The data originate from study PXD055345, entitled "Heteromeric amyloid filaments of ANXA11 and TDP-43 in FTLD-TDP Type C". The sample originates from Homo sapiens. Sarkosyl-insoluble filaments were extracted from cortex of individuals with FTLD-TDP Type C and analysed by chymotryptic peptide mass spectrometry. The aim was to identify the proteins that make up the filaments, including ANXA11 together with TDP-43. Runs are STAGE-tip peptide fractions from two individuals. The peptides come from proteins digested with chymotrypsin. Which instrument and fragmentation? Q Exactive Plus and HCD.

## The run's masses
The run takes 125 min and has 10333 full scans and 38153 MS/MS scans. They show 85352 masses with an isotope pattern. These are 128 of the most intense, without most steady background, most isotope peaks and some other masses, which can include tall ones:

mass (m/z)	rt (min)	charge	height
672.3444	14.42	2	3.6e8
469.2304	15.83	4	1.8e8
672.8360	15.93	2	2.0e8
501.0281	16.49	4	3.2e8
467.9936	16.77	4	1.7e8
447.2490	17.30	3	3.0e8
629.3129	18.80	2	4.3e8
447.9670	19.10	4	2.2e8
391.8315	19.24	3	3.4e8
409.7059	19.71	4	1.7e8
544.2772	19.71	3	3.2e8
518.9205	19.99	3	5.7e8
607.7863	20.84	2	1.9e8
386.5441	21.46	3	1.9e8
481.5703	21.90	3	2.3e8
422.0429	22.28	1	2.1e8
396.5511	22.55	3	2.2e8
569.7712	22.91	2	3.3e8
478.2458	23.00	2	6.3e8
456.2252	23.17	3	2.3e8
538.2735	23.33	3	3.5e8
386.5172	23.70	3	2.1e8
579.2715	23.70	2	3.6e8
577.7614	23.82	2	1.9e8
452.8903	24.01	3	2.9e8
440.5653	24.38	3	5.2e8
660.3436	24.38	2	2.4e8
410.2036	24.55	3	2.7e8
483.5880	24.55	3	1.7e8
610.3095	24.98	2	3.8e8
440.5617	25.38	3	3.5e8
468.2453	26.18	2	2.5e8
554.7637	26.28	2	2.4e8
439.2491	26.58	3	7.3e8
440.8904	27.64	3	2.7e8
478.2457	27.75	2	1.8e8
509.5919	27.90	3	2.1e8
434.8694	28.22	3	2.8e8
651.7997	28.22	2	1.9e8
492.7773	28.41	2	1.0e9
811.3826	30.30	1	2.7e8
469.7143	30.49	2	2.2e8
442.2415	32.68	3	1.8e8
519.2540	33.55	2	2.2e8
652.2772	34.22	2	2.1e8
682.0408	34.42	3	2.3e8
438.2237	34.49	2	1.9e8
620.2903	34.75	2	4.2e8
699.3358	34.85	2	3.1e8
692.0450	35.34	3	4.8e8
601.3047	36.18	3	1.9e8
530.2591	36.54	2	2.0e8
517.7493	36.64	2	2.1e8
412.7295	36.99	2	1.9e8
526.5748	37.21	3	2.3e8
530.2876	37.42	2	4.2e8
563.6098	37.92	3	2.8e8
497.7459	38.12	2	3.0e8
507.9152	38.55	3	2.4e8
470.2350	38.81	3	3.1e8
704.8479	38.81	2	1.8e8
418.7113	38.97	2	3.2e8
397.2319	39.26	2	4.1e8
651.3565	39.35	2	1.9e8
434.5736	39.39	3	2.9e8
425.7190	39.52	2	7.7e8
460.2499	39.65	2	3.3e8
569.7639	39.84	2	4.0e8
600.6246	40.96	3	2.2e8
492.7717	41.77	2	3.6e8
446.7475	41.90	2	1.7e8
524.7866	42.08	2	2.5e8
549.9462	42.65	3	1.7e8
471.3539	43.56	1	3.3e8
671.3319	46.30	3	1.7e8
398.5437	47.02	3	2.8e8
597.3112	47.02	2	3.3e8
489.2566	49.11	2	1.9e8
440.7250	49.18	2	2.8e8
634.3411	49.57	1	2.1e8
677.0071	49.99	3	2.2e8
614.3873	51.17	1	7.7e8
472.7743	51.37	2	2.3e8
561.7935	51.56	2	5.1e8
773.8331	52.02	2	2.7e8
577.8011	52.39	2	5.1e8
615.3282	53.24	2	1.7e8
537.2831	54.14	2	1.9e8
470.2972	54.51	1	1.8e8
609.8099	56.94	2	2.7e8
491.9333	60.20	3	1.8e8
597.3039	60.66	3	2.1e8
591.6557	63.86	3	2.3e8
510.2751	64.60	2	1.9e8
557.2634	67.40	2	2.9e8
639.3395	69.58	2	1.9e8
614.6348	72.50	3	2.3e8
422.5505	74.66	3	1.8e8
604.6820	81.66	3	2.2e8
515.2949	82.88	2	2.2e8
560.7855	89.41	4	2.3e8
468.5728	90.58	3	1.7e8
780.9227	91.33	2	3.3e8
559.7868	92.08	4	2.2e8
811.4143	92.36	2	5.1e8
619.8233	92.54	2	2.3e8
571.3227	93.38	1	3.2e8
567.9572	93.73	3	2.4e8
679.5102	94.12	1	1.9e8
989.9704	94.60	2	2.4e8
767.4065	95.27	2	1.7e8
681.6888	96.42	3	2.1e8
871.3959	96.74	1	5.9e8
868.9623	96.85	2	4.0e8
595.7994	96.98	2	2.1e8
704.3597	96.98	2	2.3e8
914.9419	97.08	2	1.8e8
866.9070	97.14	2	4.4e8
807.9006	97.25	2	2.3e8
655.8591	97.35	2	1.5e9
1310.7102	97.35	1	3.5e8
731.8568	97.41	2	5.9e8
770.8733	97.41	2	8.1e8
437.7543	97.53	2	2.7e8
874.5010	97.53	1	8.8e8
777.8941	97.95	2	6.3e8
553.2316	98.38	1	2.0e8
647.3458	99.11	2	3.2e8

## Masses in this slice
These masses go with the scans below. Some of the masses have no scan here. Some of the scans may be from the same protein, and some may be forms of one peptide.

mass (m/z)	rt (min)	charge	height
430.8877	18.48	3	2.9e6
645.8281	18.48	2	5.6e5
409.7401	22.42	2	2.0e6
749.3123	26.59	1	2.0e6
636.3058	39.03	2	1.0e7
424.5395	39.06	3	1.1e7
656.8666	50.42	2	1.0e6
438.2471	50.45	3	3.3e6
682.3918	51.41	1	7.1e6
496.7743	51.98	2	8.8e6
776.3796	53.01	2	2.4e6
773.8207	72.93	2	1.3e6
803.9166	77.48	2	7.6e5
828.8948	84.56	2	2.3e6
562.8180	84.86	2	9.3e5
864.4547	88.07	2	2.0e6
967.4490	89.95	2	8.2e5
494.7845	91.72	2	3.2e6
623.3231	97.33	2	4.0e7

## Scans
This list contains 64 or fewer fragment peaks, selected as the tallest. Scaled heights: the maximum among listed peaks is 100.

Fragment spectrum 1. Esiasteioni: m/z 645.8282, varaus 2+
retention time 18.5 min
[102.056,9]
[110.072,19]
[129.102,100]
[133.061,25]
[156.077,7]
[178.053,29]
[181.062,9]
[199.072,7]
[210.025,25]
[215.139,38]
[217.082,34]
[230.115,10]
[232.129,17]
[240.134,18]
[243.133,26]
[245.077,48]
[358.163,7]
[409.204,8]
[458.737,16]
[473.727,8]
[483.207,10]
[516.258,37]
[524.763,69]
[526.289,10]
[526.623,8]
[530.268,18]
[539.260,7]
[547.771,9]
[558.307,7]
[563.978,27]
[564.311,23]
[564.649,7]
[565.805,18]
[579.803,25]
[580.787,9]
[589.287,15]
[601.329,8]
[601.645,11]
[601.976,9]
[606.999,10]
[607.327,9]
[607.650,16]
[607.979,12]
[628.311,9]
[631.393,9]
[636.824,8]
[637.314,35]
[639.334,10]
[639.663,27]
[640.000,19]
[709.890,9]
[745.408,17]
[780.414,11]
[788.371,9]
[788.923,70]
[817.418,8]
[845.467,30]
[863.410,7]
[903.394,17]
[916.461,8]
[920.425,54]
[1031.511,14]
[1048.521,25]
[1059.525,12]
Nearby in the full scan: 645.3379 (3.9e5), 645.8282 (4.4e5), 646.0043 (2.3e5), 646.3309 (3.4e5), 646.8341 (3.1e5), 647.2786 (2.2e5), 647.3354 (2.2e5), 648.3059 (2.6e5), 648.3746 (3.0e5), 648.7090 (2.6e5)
Plausible peptides: {"LEKGC(cam)DRSIVN": "99%"}
From: NAD-capped RNA hydrolase NUDT12 (NUDT12, Q9BQG2)
Fragment ions: 102.056: Imm-E | 133.061: y(1) | 215.139: a(2) | 232.129: y(2) | 243.133: b(2) | 473.727: b(8) 2+ | 516.258: y(9)-NH3 2+ | 524.763: y(9) 2+ | 530.268: b(9) 2+ | 579.803: b(10) 2+ | 589.287: y(10) 2+ | 636.824: precursor-H2O 2+ | 637.314: precursor-NH3 2+ | 863.410: y(7) | 903.394: y(8)-NH3 | 920.425: y(8) | 1048.521: y(9) | 1059.525: b(9)

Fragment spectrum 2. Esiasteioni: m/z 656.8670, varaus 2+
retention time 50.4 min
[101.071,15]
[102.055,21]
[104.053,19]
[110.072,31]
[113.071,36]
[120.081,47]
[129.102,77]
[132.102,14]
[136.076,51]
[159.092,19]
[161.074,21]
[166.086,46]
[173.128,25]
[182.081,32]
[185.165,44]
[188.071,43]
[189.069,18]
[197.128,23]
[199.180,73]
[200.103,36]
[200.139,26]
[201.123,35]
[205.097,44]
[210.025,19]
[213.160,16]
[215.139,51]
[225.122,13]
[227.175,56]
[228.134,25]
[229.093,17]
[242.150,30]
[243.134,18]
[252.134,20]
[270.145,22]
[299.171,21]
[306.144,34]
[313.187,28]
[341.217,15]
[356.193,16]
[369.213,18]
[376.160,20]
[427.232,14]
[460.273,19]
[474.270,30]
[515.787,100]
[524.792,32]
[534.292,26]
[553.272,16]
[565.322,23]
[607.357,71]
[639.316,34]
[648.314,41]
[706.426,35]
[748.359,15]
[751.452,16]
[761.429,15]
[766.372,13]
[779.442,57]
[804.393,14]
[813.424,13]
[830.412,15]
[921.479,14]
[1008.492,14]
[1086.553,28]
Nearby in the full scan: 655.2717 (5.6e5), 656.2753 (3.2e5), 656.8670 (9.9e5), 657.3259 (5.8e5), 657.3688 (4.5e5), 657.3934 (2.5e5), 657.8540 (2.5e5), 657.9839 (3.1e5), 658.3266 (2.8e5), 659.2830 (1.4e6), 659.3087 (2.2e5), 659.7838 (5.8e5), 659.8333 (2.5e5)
Plausible peptides: {"LLAKESHPATVF": "90%"}
From: NAD-capped RNA hydrolase NUDT12 (NUDT12, Q9BQG2)
Fragment ions: 102.055: Imm-E | 110.072: Imm-H | 120.081: Imm-F | 166.086: y(1) | 199.180: a(2) | 227.175: b(2) | 252.134: int(PAT-H2O) | 270.145: int(PAT) | 369.213: int(PATV) | 474.270: b(9) 2+ | 515.787: b(10)-H2O 2+ | 524.792: b(10) 2+ | 534.292: y(5) | 565.322: b(11)-H2O 2+ | 761.429: b(7)-H2O | 779.442: b(7) | 1086.553: y(10)

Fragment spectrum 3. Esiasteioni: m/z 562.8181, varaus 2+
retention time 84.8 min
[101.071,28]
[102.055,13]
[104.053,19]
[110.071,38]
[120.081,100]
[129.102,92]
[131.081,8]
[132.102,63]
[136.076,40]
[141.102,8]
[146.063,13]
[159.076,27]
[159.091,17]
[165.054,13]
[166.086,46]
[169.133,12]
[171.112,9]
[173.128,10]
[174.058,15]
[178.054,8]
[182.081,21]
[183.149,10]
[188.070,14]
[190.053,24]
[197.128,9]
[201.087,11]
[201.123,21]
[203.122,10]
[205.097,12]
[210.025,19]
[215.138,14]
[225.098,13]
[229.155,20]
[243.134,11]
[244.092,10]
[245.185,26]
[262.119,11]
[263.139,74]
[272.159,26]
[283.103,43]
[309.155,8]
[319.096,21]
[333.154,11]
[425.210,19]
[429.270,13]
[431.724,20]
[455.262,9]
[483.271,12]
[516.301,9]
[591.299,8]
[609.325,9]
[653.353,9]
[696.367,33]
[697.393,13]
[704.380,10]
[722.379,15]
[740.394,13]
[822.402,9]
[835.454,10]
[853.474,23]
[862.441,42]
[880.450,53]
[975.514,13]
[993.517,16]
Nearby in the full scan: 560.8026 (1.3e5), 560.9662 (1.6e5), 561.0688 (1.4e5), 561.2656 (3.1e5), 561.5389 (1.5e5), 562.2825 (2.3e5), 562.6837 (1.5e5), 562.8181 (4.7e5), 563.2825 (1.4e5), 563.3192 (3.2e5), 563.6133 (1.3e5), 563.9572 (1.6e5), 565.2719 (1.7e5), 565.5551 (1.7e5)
Plausible peptides: {"TGILSHSPSLL": "99%"}
From: NAD-capped RNA hydrolase NUDT12 (NUDT12, Q9BQG2)
Fragment ions: 110.071: Imm-H | 131.081: a(2) | 132.102: y(1) | 159.076: b(2) | 245.185: y(2) | 272.159: b(3) | 425.210: int(LSHS) | 429.270: y(4) | 431.724: b(9)-H2O 2+ | 516.301: y(5) | 696.367: b(7) | 722.379: y(7)-H2O | 740.394: y(7) | 853.474: y(8) | 862.441: b(9)-H2O | 880.450: b(9) | 975.514: b(10)-H2O

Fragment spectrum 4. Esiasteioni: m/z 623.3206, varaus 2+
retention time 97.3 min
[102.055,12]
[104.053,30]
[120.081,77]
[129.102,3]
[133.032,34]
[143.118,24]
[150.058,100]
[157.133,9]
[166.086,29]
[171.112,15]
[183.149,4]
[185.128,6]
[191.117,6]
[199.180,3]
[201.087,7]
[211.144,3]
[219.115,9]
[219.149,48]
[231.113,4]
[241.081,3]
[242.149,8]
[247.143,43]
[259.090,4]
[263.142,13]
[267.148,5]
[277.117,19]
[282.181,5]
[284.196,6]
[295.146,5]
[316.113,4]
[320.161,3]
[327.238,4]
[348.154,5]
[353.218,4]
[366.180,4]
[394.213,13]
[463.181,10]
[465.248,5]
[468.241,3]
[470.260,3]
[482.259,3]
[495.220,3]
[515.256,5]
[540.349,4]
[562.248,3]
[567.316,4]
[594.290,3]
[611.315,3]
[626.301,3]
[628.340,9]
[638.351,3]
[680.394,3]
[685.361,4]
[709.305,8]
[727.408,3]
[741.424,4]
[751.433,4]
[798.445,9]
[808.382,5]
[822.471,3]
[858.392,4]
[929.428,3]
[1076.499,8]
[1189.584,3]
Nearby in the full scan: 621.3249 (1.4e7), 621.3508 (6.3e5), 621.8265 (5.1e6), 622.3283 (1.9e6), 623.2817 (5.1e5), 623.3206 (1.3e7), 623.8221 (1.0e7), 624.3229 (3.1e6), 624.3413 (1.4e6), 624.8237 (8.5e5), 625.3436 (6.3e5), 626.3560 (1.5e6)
Plausible peptides: {"ALGIDPIAAEEF": "99%"}
From: NAD-capped RNA hydrolase NUDT12 (NUDT12, Q9BQG2)
Fragment ions: 102.055: Imm-E | 120.081: Imm-F | 157.133: a(2) | 166.086: y(1) | 185.128: b(2) | 242.149: b(3) | 277.117: y(2)-H2O | 282.181: int(PIA) | 284.196: int(LGI) | 353.218: int(PIAA) | 470.260: b(5) | 482.259: int(PIAAE) | 567.316: b(6) | 680.394: b(7) | 751.433: b(8) | 822.471: b(9)

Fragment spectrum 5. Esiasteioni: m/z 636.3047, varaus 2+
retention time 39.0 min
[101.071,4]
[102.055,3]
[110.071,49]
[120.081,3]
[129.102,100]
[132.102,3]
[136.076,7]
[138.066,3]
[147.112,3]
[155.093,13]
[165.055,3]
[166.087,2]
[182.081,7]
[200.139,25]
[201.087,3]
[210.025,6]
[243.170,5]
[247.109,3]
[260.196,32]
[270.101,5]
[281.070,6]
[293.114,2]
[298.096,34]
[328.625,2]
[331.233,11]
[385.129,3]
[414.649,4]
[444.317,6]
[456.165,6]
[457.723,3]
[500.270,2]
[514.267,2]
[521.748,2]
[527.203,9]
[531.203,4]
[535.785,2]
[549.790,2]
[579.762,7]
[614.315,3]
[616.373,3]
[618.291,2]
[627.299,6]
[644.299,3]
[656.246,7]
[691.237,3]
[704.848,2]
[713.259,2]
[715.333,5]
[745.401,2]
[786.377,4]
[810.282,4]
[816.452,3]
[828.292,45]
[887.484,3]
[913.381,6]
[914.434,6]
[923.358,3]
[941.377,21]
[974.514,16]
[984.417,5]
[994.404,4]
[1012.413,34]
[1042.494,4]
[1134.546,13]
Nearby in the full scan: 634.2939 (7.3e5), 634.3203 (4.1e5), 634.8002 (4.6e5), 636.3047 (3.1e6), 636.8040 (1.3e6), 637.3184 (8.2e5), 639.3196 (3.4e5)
Plausible peptides: {"HC(cam)SAAEGDIAKL": "99%"}
From: NAD-capped RNA hydrolase NUDT12 (NUDT12, Q9BQG2)
Fragment ions: 102.055: Imm-E | 110.071: Imm-H | 132.102: y(1) | 200.139: int(AK) | 201.087: int(AE) | 243.170: y(2)-NH3 | 260.196: y(2) | 270.101: a(2) | 298.096: b(2) | 328.625: b(6) 2+ | 331.233: y(3) | 385.129: b(3) | 414.649: b(8) 2+ | 444.317: y(4) | 456.165: b(4) | 527.203: b(5) | 627.299: precursor-H2O 2+ | 656.246: b(6) | 713.259: b(7) | 745.401: y(7) | 810.282: b(8)-H2O | 816.452: y(8) | 828.292: b(8) | 887.484: y(9) | 913.381: a(9) | 923.358: b(9)-H2O | 941.377: b(9) | 974.514: y(10) | 984.417: a(10) | 994.404: b(10)-H2O | 1012.413: b(10) | 1134.546: y(11)

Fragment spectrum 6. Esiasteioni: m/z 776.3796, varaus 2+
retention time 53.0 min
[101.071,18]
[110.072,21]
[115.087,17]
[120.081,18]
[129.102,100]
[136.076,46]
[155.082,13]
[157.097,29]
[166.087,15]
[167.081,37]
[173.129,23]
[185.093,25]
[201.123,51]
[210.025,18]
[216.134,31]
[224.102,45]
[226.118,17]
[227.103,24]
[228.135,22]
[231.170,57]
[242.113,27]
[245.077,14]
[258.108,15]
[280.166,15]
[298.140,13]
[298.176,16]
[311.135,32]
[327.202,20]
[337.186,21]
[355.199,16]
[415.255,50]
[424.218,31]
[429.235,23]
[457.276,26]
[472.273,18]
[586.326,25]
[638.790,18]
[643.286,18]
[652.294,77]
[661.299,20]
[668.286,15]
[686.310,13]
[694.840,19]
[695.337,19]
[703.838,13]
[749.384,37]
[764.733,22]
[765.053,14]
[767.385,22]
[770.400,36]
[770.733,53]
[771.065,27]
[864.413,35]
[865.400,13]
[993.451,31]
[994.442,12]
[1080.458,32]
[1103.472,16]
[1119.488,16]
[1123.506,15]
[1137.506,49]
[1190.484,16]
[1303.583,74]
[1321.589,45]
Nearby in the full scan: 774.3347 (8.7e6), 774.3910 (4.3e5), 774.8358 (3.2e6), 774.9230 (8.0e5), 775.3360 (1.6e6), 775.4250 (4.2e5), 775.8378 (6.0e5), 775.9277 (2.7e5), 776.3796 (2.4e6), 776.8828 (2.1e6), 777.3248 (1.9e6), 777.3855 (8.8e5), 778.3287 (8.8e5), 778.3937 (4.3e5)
Plausible peptides: unknown

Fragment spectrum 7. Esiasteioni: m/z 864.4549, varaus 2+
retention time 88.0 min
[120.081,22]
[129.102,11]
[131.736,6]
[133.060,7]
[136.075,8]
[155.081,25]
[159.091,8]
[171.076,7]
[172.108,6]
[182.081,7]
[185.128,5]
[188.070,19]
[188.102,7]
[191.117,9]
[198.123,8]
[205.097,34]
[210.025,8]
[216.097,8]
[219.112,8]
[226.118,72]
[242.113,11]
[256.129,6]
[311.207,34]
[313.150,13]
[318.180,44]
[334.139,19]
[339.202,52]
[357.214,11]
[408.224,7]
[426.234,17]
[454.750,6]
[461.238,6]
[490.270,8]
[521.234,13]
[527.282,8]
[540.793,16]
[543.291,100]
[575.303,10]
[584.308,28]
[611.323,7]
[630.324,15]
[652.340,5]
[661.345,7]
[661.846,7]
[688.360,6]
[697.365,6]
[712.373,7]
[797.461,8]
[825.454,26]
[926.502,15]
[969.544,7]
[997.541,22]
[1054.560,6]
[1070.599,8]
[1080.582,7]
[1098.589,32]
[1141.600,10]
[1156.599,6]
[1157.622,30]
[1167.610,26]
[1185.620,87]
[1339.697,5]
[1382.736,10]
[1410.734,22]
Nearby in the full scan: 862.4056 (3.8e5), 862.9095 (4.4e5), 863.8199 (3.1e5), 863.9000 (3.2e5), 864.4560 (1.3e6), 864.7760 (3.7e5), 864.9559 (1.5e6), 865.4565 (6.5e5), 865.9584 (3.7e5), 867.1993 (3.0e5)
Plausible peptides: {"NTPRAATITATSPGALW": "99%"}
From: cAMP-dependent protein kinase type II-beta regulatory subunit (PRKAR2B, P31323)
Fragment ions: 155.081: int(PG) | 159.091: Imm-W | 185.128: int(AL) | 188.102: a(2) | 205.097: y(1) | 216.097: b(2) | 226.118: int(PGA) | 242.113: int(SPG) | 313.150: b(3) | 318.180: y(2) | 339.202: int(PGAL) | 357.214: int(AATI) | 454.750: b(9)-H2O 2+ | 490.270: b(10)-H2O 2+ | 540.793: b(11)-H2O 2+ | 543.291: y(5) | 584.308: b(12)-H2O 2+ | 611.323: b(6) | 630.324: y(6) | 661.345: b(14)-H2O 2+ | 661.846: b(14)-H2O 2+ isotope | 712.373: b(7) | 797.461: a(8) | 825.454: b(8) | 926.502: b(9) | 969.544: a(10) | 997.541: b(10) | 1070.599: a(11) | 1080.582: b(11)-H2O | 1098.589: b(11) | 1157.622: a(12) | 1167.610: b(12)-H2O | 1185.620: b(12) | 1339.697: b(14) | 1382.736: a(15) | 1410.734: b(15)

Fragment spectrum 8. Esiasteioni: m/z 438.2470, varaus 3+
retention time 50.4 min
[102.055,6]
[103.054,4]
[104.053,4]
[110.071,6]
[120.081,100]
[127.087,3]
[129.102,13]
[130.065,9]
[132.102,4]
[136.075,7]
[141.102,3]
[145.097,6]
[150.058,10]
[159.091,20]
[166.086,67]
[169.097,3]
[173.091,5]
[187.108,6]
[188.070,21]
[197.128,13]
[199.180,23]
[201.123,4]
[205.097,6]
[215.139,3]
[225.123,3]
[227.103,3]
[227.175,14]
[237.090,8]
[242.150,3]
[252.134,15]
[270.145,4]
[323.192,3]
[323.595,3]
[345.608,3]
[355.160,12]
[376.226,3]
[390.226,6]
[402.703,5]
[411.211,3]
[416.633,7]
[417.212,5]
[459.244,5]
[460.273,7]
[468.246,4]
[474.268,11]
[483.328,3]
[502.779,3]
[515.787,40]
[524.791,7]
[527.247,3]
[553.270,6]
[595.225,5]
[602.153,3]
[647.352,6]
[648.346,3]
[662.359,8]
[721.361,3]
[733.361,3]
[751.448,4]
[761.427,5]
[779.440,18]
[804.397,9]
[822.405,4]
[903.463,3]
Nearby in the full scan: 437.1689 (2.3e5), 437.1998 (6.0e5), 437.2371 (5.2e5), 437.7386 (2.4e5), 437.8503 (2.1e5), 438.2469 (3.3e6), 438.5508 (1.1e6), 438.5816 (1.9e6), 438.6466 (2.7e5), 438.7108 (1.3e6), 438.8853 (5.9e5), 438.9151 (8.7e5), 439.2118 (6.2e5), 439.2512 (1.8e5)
The same neutral mass as scan 2, in a different charge state and at about the same time. Recurring here: that scan's b(2), b(7), b(9) 2+, b(10) 2+ and y(1).
Plausible peptides: {"LLAKESHPATVF": "90%"}
From: NAD-capped RNA hydrolase NUDT12 (NUDT12, Q9BQG2)
Fragment ions: 102.055: Imm-E | 110.071: Imm-H | 120.081: Imm-F | 141.102: int(PA-CO) | 145.097: int(AT-CO) | 166.086: y(1) | 169.097: int(PA) | 173.091: int(AT) | 199.180: a(2) | 201.123: int(TV) | 227.175: b(2) | 252.134: int(PAT-H2O) | 270.145: int(PAT) | 390.226: b(7) 2+ | 474.268: b(9) 2+ | 515.787: b(10)-H2O 2+ | 524.791: b(10) 2+ | 751.448: a(7) | 761.427: b(7)-H2O | 779.440: b(7)

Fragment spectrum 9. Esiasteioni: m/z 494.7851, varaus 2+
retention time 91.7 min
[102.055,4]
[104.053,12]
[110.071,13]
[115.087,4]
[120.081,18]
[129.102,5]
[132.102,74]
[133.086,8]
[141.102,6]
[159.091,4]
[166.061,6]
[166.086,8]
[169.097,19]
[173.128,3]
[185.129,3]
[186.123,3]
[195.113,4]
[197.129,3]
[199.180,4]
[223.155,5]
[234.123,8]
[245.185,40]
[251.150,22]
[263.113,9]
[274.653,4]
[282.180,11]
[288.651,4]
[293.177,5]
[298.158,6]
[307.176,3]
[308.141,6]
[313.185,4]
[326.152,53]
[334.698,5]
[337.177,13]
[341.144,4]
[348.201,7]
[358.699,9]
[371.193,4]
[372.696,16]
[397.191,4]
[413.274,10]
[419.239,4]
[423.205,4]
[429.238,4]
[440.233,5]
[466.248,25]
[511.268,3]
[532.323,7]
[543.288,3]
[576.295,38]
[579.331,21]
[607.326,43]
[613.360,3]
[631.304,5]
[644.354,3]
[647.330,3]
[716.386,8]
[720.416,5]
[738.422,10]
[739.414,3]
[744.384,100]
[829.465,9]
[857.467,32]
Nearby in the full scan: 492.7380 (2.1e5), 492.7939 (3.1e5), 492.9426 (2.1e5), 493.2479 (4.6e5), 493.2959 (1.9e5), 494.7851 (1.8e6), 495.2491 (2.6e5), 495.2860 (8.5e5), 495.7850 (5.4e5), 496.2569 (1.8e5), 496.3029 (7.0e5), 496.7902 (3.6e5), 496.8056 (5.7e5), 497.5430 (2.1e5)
Plausible peptides: {"LHPPMPALL": "99%"}
From: NAD-capped RNA hydrolase NUDT12 (NUDT12, Q9BQG2)
Fragment ions: 104.053: Imm-M | 110.071: Imm-H | 132.102: y(1) | 141.102: int(PA-CO) | 169.097: int(PA) | 185.129: int(AL) | 195.113: int(PP) | 223.155: a(2) | 245.185: y(2) | 251.150: b(2) | 282.180: int(PAL) | 288.651: b(5) 2+ | 326.152: int(PPM) | 337.177: b(6) 2+ | 348.201: b(3) | 372.696: b(7) 2+ | 397.191: int(PMPA) | 413.274: y(4) | 423.205: int(PPMP) | 429.238: b(8) 2+ | 576.295: b(5) | 607.326: int(PPMPAL) | 716.386: a(7) | 738.422: y(7) | 744.384: b(7) | 857.467: b(8)

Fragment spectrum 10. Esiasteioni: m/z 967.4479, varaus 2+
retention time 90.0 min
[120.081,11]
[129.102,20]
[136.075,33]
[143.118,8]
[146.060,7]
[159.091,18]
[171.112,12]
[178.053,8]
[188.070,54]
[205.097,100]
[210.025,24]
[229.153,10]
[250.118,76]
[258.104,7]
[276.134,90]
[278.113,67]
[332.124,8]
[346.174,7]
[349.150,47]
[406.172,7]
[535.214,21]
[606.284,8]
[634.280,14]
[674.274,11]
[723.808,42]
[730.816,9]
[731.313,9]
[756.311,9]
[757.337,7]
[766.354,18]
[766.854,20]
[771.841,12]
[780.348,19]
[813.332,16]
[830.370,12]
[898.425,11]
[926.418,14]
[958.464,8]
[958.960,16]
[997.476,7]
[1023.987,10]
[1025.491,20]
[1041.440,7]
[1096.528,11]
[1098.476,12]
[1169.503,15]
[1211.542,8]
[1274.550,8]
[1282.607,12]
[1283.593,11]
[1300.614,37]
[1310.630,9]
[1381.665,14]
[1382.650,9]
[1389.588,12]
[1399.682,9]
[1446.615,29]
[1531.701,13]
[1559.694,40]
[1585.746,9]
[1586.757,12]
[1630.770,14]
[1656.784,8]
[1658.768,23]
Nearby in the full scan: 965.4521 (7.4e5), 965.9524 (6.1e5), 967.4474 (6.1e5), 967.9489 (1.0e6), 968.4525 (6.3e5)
Plausible peptides: {"NYAGEVPREEEDGLVAW": "99%"}
From: NAD-capped RNA hydrolase NUDT12 (NUDT12, Q9BQG2)
Fragment ions: 136.075: Imm-Y | 143.118: int(GL-CO) | 159.091: Imm-W | 171.112: int(GL) | 205.097: y(1) | 250.118: a(2) | 276.134: y(2) | 278.113: b(2) | 332.124: b(3)-NH3 | 349.150: b(3) | 406.172: b(4) | 535.214: b(5) | 606.284: a(6) | 634.280: b(6) | 723.808: b(13) 2+ | 756.311: int(PREEED) | 771.841: b(14)-NH3 2+ | 780.348: b(14) 2+ | 1282.607: y(11)-H2O | 1283.593: y(11)-NH3 | 1300.614: y(11) | 1381.665: y(12)-H2O | 1382.650: y(12)-NH3 | 1389.588: b(12) | 1399.682: y(12) | 1446.615: b(13) | 1531.701: a(14) | 1559.694: b(14) | 1585.746: y(14) | 1586.757: y(14) isotope | 1630.770: a(15) | 1656.784: y(15) | 1658.768: b(15)

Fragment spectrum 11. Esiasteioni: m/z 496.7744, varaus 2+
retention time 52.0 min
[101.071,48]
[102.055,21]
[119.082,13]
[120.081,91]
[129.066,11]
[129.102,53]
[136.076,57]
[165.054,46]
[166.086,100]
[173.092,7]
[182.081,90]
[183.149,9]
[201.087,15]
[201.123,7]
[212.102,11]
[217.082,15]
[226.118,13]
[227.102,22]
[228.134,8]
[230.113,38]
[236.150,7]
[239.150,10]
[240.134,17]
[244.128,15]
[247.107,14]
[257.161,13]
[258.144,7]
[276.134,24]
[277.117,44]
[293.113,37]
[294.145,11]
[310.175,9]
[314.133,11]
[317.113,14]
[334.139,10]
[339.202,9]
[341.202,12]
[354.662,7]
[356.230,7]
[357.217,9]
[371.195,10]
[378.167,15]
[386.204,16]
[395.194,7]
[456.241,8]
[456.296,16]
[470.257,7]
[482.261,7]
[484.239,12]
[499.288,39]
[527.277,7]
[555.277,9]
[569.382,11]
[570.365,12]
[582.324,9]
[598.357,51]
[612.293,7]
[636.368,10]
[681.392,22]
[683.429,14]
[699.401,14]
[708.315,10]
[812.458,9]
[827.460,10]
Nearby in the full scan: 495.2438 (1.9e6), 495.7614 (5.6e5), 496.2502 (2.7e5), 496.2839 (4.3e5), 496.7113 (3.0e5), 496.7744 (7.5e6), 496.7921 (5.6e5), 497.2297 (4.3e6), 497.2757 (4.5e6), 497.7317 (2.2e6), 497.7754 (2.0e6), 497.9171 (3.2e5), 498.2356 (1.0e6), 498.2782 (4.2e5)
Plausible peptides: {"KQEIVTQF": "98%"}
From: NAD-capped RNA hydrolase NUDT12 (NUDT12, Q9BQG2)
Fragment ions: 101.071: Imm-Q | 102.055: Imm-E | 120.081: Imm-F | 166.086: y(1) | 239.150: b(2)-H2O | 240.134: b(2)-NH3 | 257.161: b(2) | 276.134: y(2)-H2O | 277.117: y(2)-NH3 | 294.145: y(2) | 341.202: b(6)-H2O 2+ | 371.195: int(QEI) | 378.167: y(3)-NH3 | 386.204: b(3) | 395.194: y(3) | 482.261: b(4)-NH3 | 499.288: b(4) | 570.365: a(5) | 598.357: b(5) | 681.392: b(6)-H2O | 699.401: b(6) | 827.460: b(7)

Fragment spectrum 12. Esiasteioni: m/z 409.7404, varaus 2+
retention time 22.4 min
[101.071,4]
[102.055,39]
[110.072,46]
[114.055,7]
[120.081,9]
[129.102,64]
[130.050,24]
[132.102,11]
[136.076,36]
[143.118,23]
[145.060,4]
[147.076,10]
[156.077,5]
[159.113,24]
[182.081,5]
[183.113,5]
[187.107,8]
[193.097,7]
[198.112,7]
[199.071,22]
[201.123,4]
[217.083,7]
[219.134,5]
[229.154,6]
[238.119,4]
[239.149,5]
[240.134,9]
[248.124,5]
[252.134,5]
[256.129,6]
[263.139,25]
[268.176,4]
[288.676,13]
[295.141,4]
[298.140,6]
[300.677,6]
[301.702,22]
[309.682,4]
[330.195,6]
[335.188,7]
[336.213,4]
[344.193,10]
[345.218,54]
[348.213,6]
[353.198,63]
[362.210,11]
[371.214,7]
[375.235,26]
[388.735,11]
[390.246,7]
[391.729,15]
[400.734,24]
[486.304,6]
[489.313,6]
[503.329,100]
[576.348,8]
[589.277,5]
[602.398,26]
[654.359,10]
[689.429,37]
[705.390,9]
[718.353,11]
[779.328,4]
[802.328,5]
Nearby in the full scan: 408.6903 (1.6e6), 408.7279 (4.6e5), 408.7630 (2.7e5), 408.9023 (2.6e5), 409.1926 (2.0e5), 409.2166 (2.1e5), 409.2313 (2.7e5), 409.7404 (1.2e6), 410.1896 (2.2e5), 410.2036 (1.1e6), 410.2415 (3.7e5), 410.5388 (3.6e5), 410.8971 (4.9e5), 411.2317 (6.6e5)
Plausible peptides: {"(ac)-SSVKRSL": "99%"}
From: NAD-capped RNA hydrolase NUDT12 (NUDT12, Q9BQG2)
Fragment ions: 102.055: a(1) | 130.050: b(1) | 132.102: y(1) | 159.113: int(SV-CO) | 187.107: int(SV) | 199.071: b(2)-H2O | 201.123: y(2)-H2O | 217.083: b(2) | 219.134: y(2) | 298.140: b(3)-H2O | 300.677: b(5) 2+ | 301.702: y(5) 2+ | 335.188: b(6)-H2O 2+ | 336.213: y(6)-H2O 2+ | 344.193: b(6) 2+ | 345.218: y(6) 2+ | 375.235: y(3) | 400.734: precursor-H2O 2+ | 486.304: y(4)-NH3 | 503.329: y(4) | 602.398: y(5) | 689.429: y(6)

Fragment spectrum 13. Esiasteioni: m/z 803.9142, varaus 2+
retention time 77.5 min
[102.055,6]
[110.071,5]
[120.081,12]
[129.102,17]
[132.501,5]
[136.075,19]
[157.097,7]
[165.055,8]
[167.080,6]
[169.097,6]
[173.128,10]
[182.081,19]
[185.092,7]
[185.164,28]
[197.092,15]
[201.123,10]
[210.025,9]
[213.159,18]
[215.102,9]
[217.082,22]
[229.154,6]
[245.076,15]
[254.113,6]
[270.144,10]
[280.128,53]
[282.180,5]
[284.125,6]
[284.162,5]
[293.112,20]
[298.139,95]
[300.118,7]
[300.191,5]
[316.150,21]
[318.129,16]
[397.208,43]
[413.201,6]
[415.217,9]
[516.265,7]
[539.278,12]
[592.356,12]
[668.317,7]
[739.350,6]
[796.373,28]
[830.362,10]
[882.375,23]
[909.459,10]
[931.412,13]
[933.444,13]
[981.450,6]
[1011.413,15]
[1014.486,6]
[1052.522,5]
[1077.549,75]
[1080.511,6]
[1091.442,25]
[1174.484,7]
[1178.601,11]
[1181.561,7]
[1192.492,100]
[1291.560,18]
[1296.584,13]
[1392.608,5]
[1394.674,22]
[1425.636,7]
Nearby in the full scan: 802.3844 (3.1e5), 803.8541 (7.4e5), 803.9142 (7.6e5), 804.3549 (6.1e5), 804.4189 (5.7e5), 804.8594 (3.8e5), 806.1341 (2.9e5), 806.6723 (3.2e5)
Plausible peptides: {"LVSETPALGAGC(cam)RLY": "99%"}
From: C2 domain-containing protein 2 (C2CD2, Q9Y426)
Fragment ions: 102.055: Imm-E | 136.075: Imm-Y | 182.081: y(1) | 185.164: a(2) | 213.159: b(2) | 270.144: int(TPA) | 282.180: b(3)-H2O | 298.139: int(VSE-H2O) | 300.118: int(SET-H2O) | 300.191: b(3) | 316.150: int(VSE) | 318.129: int(SET) | 539.278: y(10) 2+ | 668.317: y(5) | 739.350: y(6) | 796.373: y(7) | 909.459: y(8) | 1077.549: y(10) | 1178.601: y(11) | 1394.674: y(13)

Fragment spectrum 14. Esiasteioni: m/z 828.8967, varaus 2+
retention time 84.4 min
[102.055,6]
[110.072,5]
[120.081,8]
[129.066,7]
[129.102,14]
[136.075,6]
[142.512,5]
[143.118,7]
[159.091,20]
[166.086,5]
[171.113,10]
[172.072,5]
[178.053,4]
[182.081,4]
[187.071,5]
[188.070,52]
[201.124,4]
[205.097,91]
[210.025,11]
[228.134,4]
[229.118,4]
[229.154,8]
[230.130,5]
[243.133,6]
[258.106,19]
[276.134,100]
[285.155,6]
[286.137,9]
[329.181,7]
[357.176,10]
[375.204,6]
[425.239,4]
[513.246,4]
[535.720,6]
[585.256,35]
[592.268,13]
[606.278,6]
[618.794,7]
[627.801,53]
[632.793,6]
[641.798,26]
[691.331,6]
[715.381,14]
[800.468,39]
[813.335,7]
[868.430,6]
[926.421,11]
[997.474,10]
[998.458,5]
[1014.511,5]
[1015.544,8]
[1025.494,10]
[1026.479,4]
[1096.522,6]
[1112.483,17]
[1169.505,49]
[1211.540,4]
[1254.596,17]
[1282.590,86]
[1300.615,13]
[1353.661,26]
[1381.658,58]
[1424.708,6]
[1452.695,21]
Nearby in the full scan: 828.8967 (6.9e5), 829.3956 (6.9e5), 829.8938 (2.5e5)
Relative to scan 10, the neutral mass is about 277.10 Da lighter. Recurring here: that scan's y(1), y(2) and y(11). Moved by the same mass: scan 10's b(4) to 129.066 (b(2) here), b(5) to 258.106 (b(3) here), b(6) to 357.176 (b(4) here), b(12) to 1112.483 (b(10) here), b(13) to 1169.505 (b(11) here).
Plausible peptides: {"AGEVPREEEDGLVAW": "99%"}
From: NAD-capped RNA hydrolase NUDT12 (NUDT12, Q9BQG2)
Fragment ions: 102.055: Imm-E | 129.066: b(2) | 143.118: int(GL-CO) | 159.091: Imm-W | 171.113: int(GL) | 187.071: int(GE) | 201.124: int(EV-CO) | 205.097: y(1) | 229.118: int(EV) | 258.106: b(3) | 276.134: y(2) | 286.137: int(GEV) | 329.181: a(4) | 357.176: b(4) | 375.204: y(3) | 585.256: b(11) 2+ | 632.793: b(12)-H2O 2+ | 641.798: b(12) 2+ | 691.331: b(13) 2+ | 1112.483: b(10) | 1169.505: b(11) | 1254.596: a(12) | 1282.590: b(12) | 1300.615: y(11) | 1353.661: a(13) | 1381.658: b(13) | 1424.708: a(14) | 1452.695: b(14)

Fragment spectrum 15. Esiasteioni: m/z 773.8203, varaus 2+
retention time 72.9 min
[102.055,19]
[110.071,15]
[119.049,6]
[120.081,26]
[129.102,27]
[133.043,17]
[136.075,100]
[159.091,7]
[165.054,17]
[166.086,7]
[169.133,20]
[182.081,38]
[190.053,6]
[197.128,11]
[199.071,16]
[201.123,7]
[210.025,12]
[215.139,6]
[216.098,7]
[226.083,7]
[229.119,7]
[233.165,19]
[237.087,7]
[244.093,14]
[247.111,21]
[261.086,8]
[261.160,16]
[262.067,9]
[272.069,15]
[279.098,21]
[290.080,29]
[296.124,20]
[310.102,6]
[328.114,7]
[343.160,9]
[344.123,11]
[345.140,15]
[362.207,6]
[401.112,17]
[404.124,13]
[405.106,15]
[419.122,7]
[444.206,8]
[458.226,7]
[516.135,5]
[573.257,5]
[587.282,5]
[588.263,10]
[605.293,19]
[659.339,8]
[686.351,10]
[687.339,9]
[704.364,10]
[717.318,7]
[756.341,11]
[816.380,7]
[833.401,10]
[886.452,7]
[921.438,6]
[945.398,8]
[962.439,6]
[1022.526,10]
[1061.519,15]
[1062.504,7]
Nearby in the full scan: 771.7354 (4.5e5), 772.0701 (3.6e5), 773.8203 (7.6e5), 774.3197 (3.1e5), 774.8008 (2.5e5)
Plausible peptides: {"FLTNEVEEC(cam)ENY": "99%"}
From: NAD-capped RNA hydrolase NUDT12 (NUDT12, Q9BQG2)
Fragment ions: 102.055: Imm-E | 120.081: Imm-F | 133.043: Imm-C(cam) | 136.075: Imm-Y | 182.081: y(1) | 233.165: a(2) | 261.160: b(2) | 279.098: y(2)-NH3 | 296.124: y(2) | 343.160: int(NEV) | 345.140: int(TNE) | 362.207: b(3) | 401.112: int(EEC(cam)-H2O) | 404.124: int(C(cam)EN) | 419.122: int(EEC(cam)) | 444.206: int(TNEV) | 458.226: int(LTNE) | 587.282: b(5)-H2O | 588.263: b(5)-NH3 | 605.293: b(5) | 686.351: b(6)-H2O | 687.339: b(6)-NH3 | 704.364: b(6) | 816.380: b(7)-NH3 | 833.401: b(7) | 962.439: b(8)

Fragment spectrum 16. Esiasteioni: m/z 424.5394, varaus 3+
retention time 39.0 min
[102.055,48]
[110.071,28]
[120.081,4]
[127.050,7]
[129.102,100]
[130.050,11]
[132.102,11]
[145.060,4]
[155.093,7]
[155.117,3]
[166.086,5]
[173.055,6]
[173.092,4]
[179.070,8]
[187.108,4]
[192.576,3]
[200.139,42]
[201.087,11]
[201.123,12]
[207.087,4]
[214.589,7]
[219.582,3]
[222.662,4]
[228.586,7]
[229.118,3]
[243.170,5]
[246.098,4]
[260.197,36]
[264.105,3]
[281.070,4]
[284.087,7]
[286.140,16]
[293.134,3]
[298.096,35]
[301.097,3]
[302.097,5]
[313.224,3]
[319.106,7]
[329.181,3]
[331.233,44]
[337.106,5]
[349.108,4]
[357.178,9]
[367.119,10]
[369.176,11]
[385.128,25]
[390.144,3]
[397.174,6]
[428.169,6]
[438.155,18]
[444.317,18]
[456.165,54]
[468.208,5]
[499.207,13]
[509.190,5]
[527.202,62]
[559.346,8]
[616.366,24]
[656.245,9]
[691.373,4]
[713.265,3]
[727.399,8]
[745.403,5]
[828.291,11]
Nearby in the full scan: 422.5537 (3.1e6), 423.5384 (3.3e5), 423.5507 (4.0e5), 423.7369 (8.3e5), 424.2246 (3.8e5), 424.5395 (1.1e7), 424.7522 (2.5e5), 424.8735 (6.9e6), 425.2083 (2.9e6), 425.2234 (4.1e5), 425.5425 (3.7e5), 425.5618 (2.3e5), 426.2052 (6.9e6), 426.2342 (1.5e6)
The same neutral mass as scan 5, at another charge and at about the same time. Recurring here: that scan's b(6), b(7), b(8), y(1), y(2), y(3), y(4) and y(7).
Plausible peptides: {"HC(cam)SAAEGDIAKL": "99%"}
From: NAD-capped RNA hydrolase NUDT12 (NUDT12, Q9BQG2)
Fragment ions: 102.055: Imm-E | 110.071: Imm-H | 132.102: y(1) | 145.060: int(GD-CO) | 173.055: int(GD) | 173.092: int(AE-CO) | 200.139: int(AK) | 201.087: int(AE) | 201.123: int(DI-CO) | 219.582: b(4)-H2O 2+ | 222.662: y(4) 2+ | 228.586: b(4) 2+ | 229.118: int(DI) | 243.170: y(2)-NH3 | 260.197: y(2) | 264.105: b(5) 2+ | 284.087: int(EGD-H2O) | 286.140: int(GDI) | 298.096: b(2) | 301.097: int(C(cam)SA-H2O) | 302.097: int(EGD) | 313.224: y(3)-H2O | 319.106: int(C(cam)SA) | 331.233: y(3) | 357.178: int(GDIA) | 367.119: b(3)-H2O | 385.128: b(3) | 390.144: int(C(cam)SAA) | 428.169: a(4) | 438.155: b(4)-H2O | 444.317: y(4) | 456.165: b(4) | 499.207: a(5) | 509.190: b(5)-H2O | 527.202: b(5) | 559.346: y(5) | 616.366: y(6) | 656.245: b(6) | 713.265: b(7) | 727.399: y(7)-H2O | 745.403: y(7) | 828.291: b(8)

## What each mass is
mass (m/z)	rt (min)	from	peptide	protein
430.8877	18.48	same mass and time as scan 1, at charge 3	LEKGC(cam)DRSIVN	NUDT12
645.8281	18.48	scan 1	LEKGC(cam)DRSIVN	NUDT12
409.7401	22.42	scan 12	(ac)-SSVKRSL	NUDT12
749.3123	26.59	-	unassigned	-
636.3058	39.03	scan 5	HC(cam)SAAEGDIAKL	NUDT12
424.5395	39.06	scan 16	HC(cam)SAAEGDIAKL	NUDT12
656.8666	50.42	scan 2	LLAKESHPATVF	NUDT12
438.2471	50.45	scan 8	LLAKESHPATVF	NUDT12
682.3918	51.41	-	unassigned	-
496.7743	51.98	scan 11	KQEIVTQF	NUDT12
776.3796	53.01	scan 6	unassigned	-
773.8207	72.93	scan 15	FLTNEVEEC(cam)ENY	NUDT12
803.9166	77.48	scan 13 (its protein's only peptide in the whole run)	LVSETPALGAGC(cam)RLY	C2CD2 (rests on one peptide)
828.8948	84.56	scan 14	AGEVPREEEDGLVAW	NUDT12
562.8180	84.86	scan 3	TGILSHSPSLL	NUDT12
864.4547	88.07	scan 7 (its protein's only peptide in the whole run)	NTPRAATITATSPGALW	PRKAR2B (rests on one peptide)
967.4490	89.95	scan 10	NYAGEVPREEEDGLVAW	NUDT12
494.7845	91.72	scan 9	LHPPMPALL	NUDT12
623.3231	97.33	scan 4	ALGIDPIAAEEF	NUDT12

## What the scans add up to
- Scans 1, 2, 3, 4, 5, 8, 9, 10, 11, 12, 14, 15 and 16: 11 peptides of NAD-capped RNA hydrolase NUDT12 (NUDT12, Q9BQG2). These scans cover residues 2-39, 66-76, 109-120, 139-150, 211-227, 229-240 and 250-258 of its 462 residues.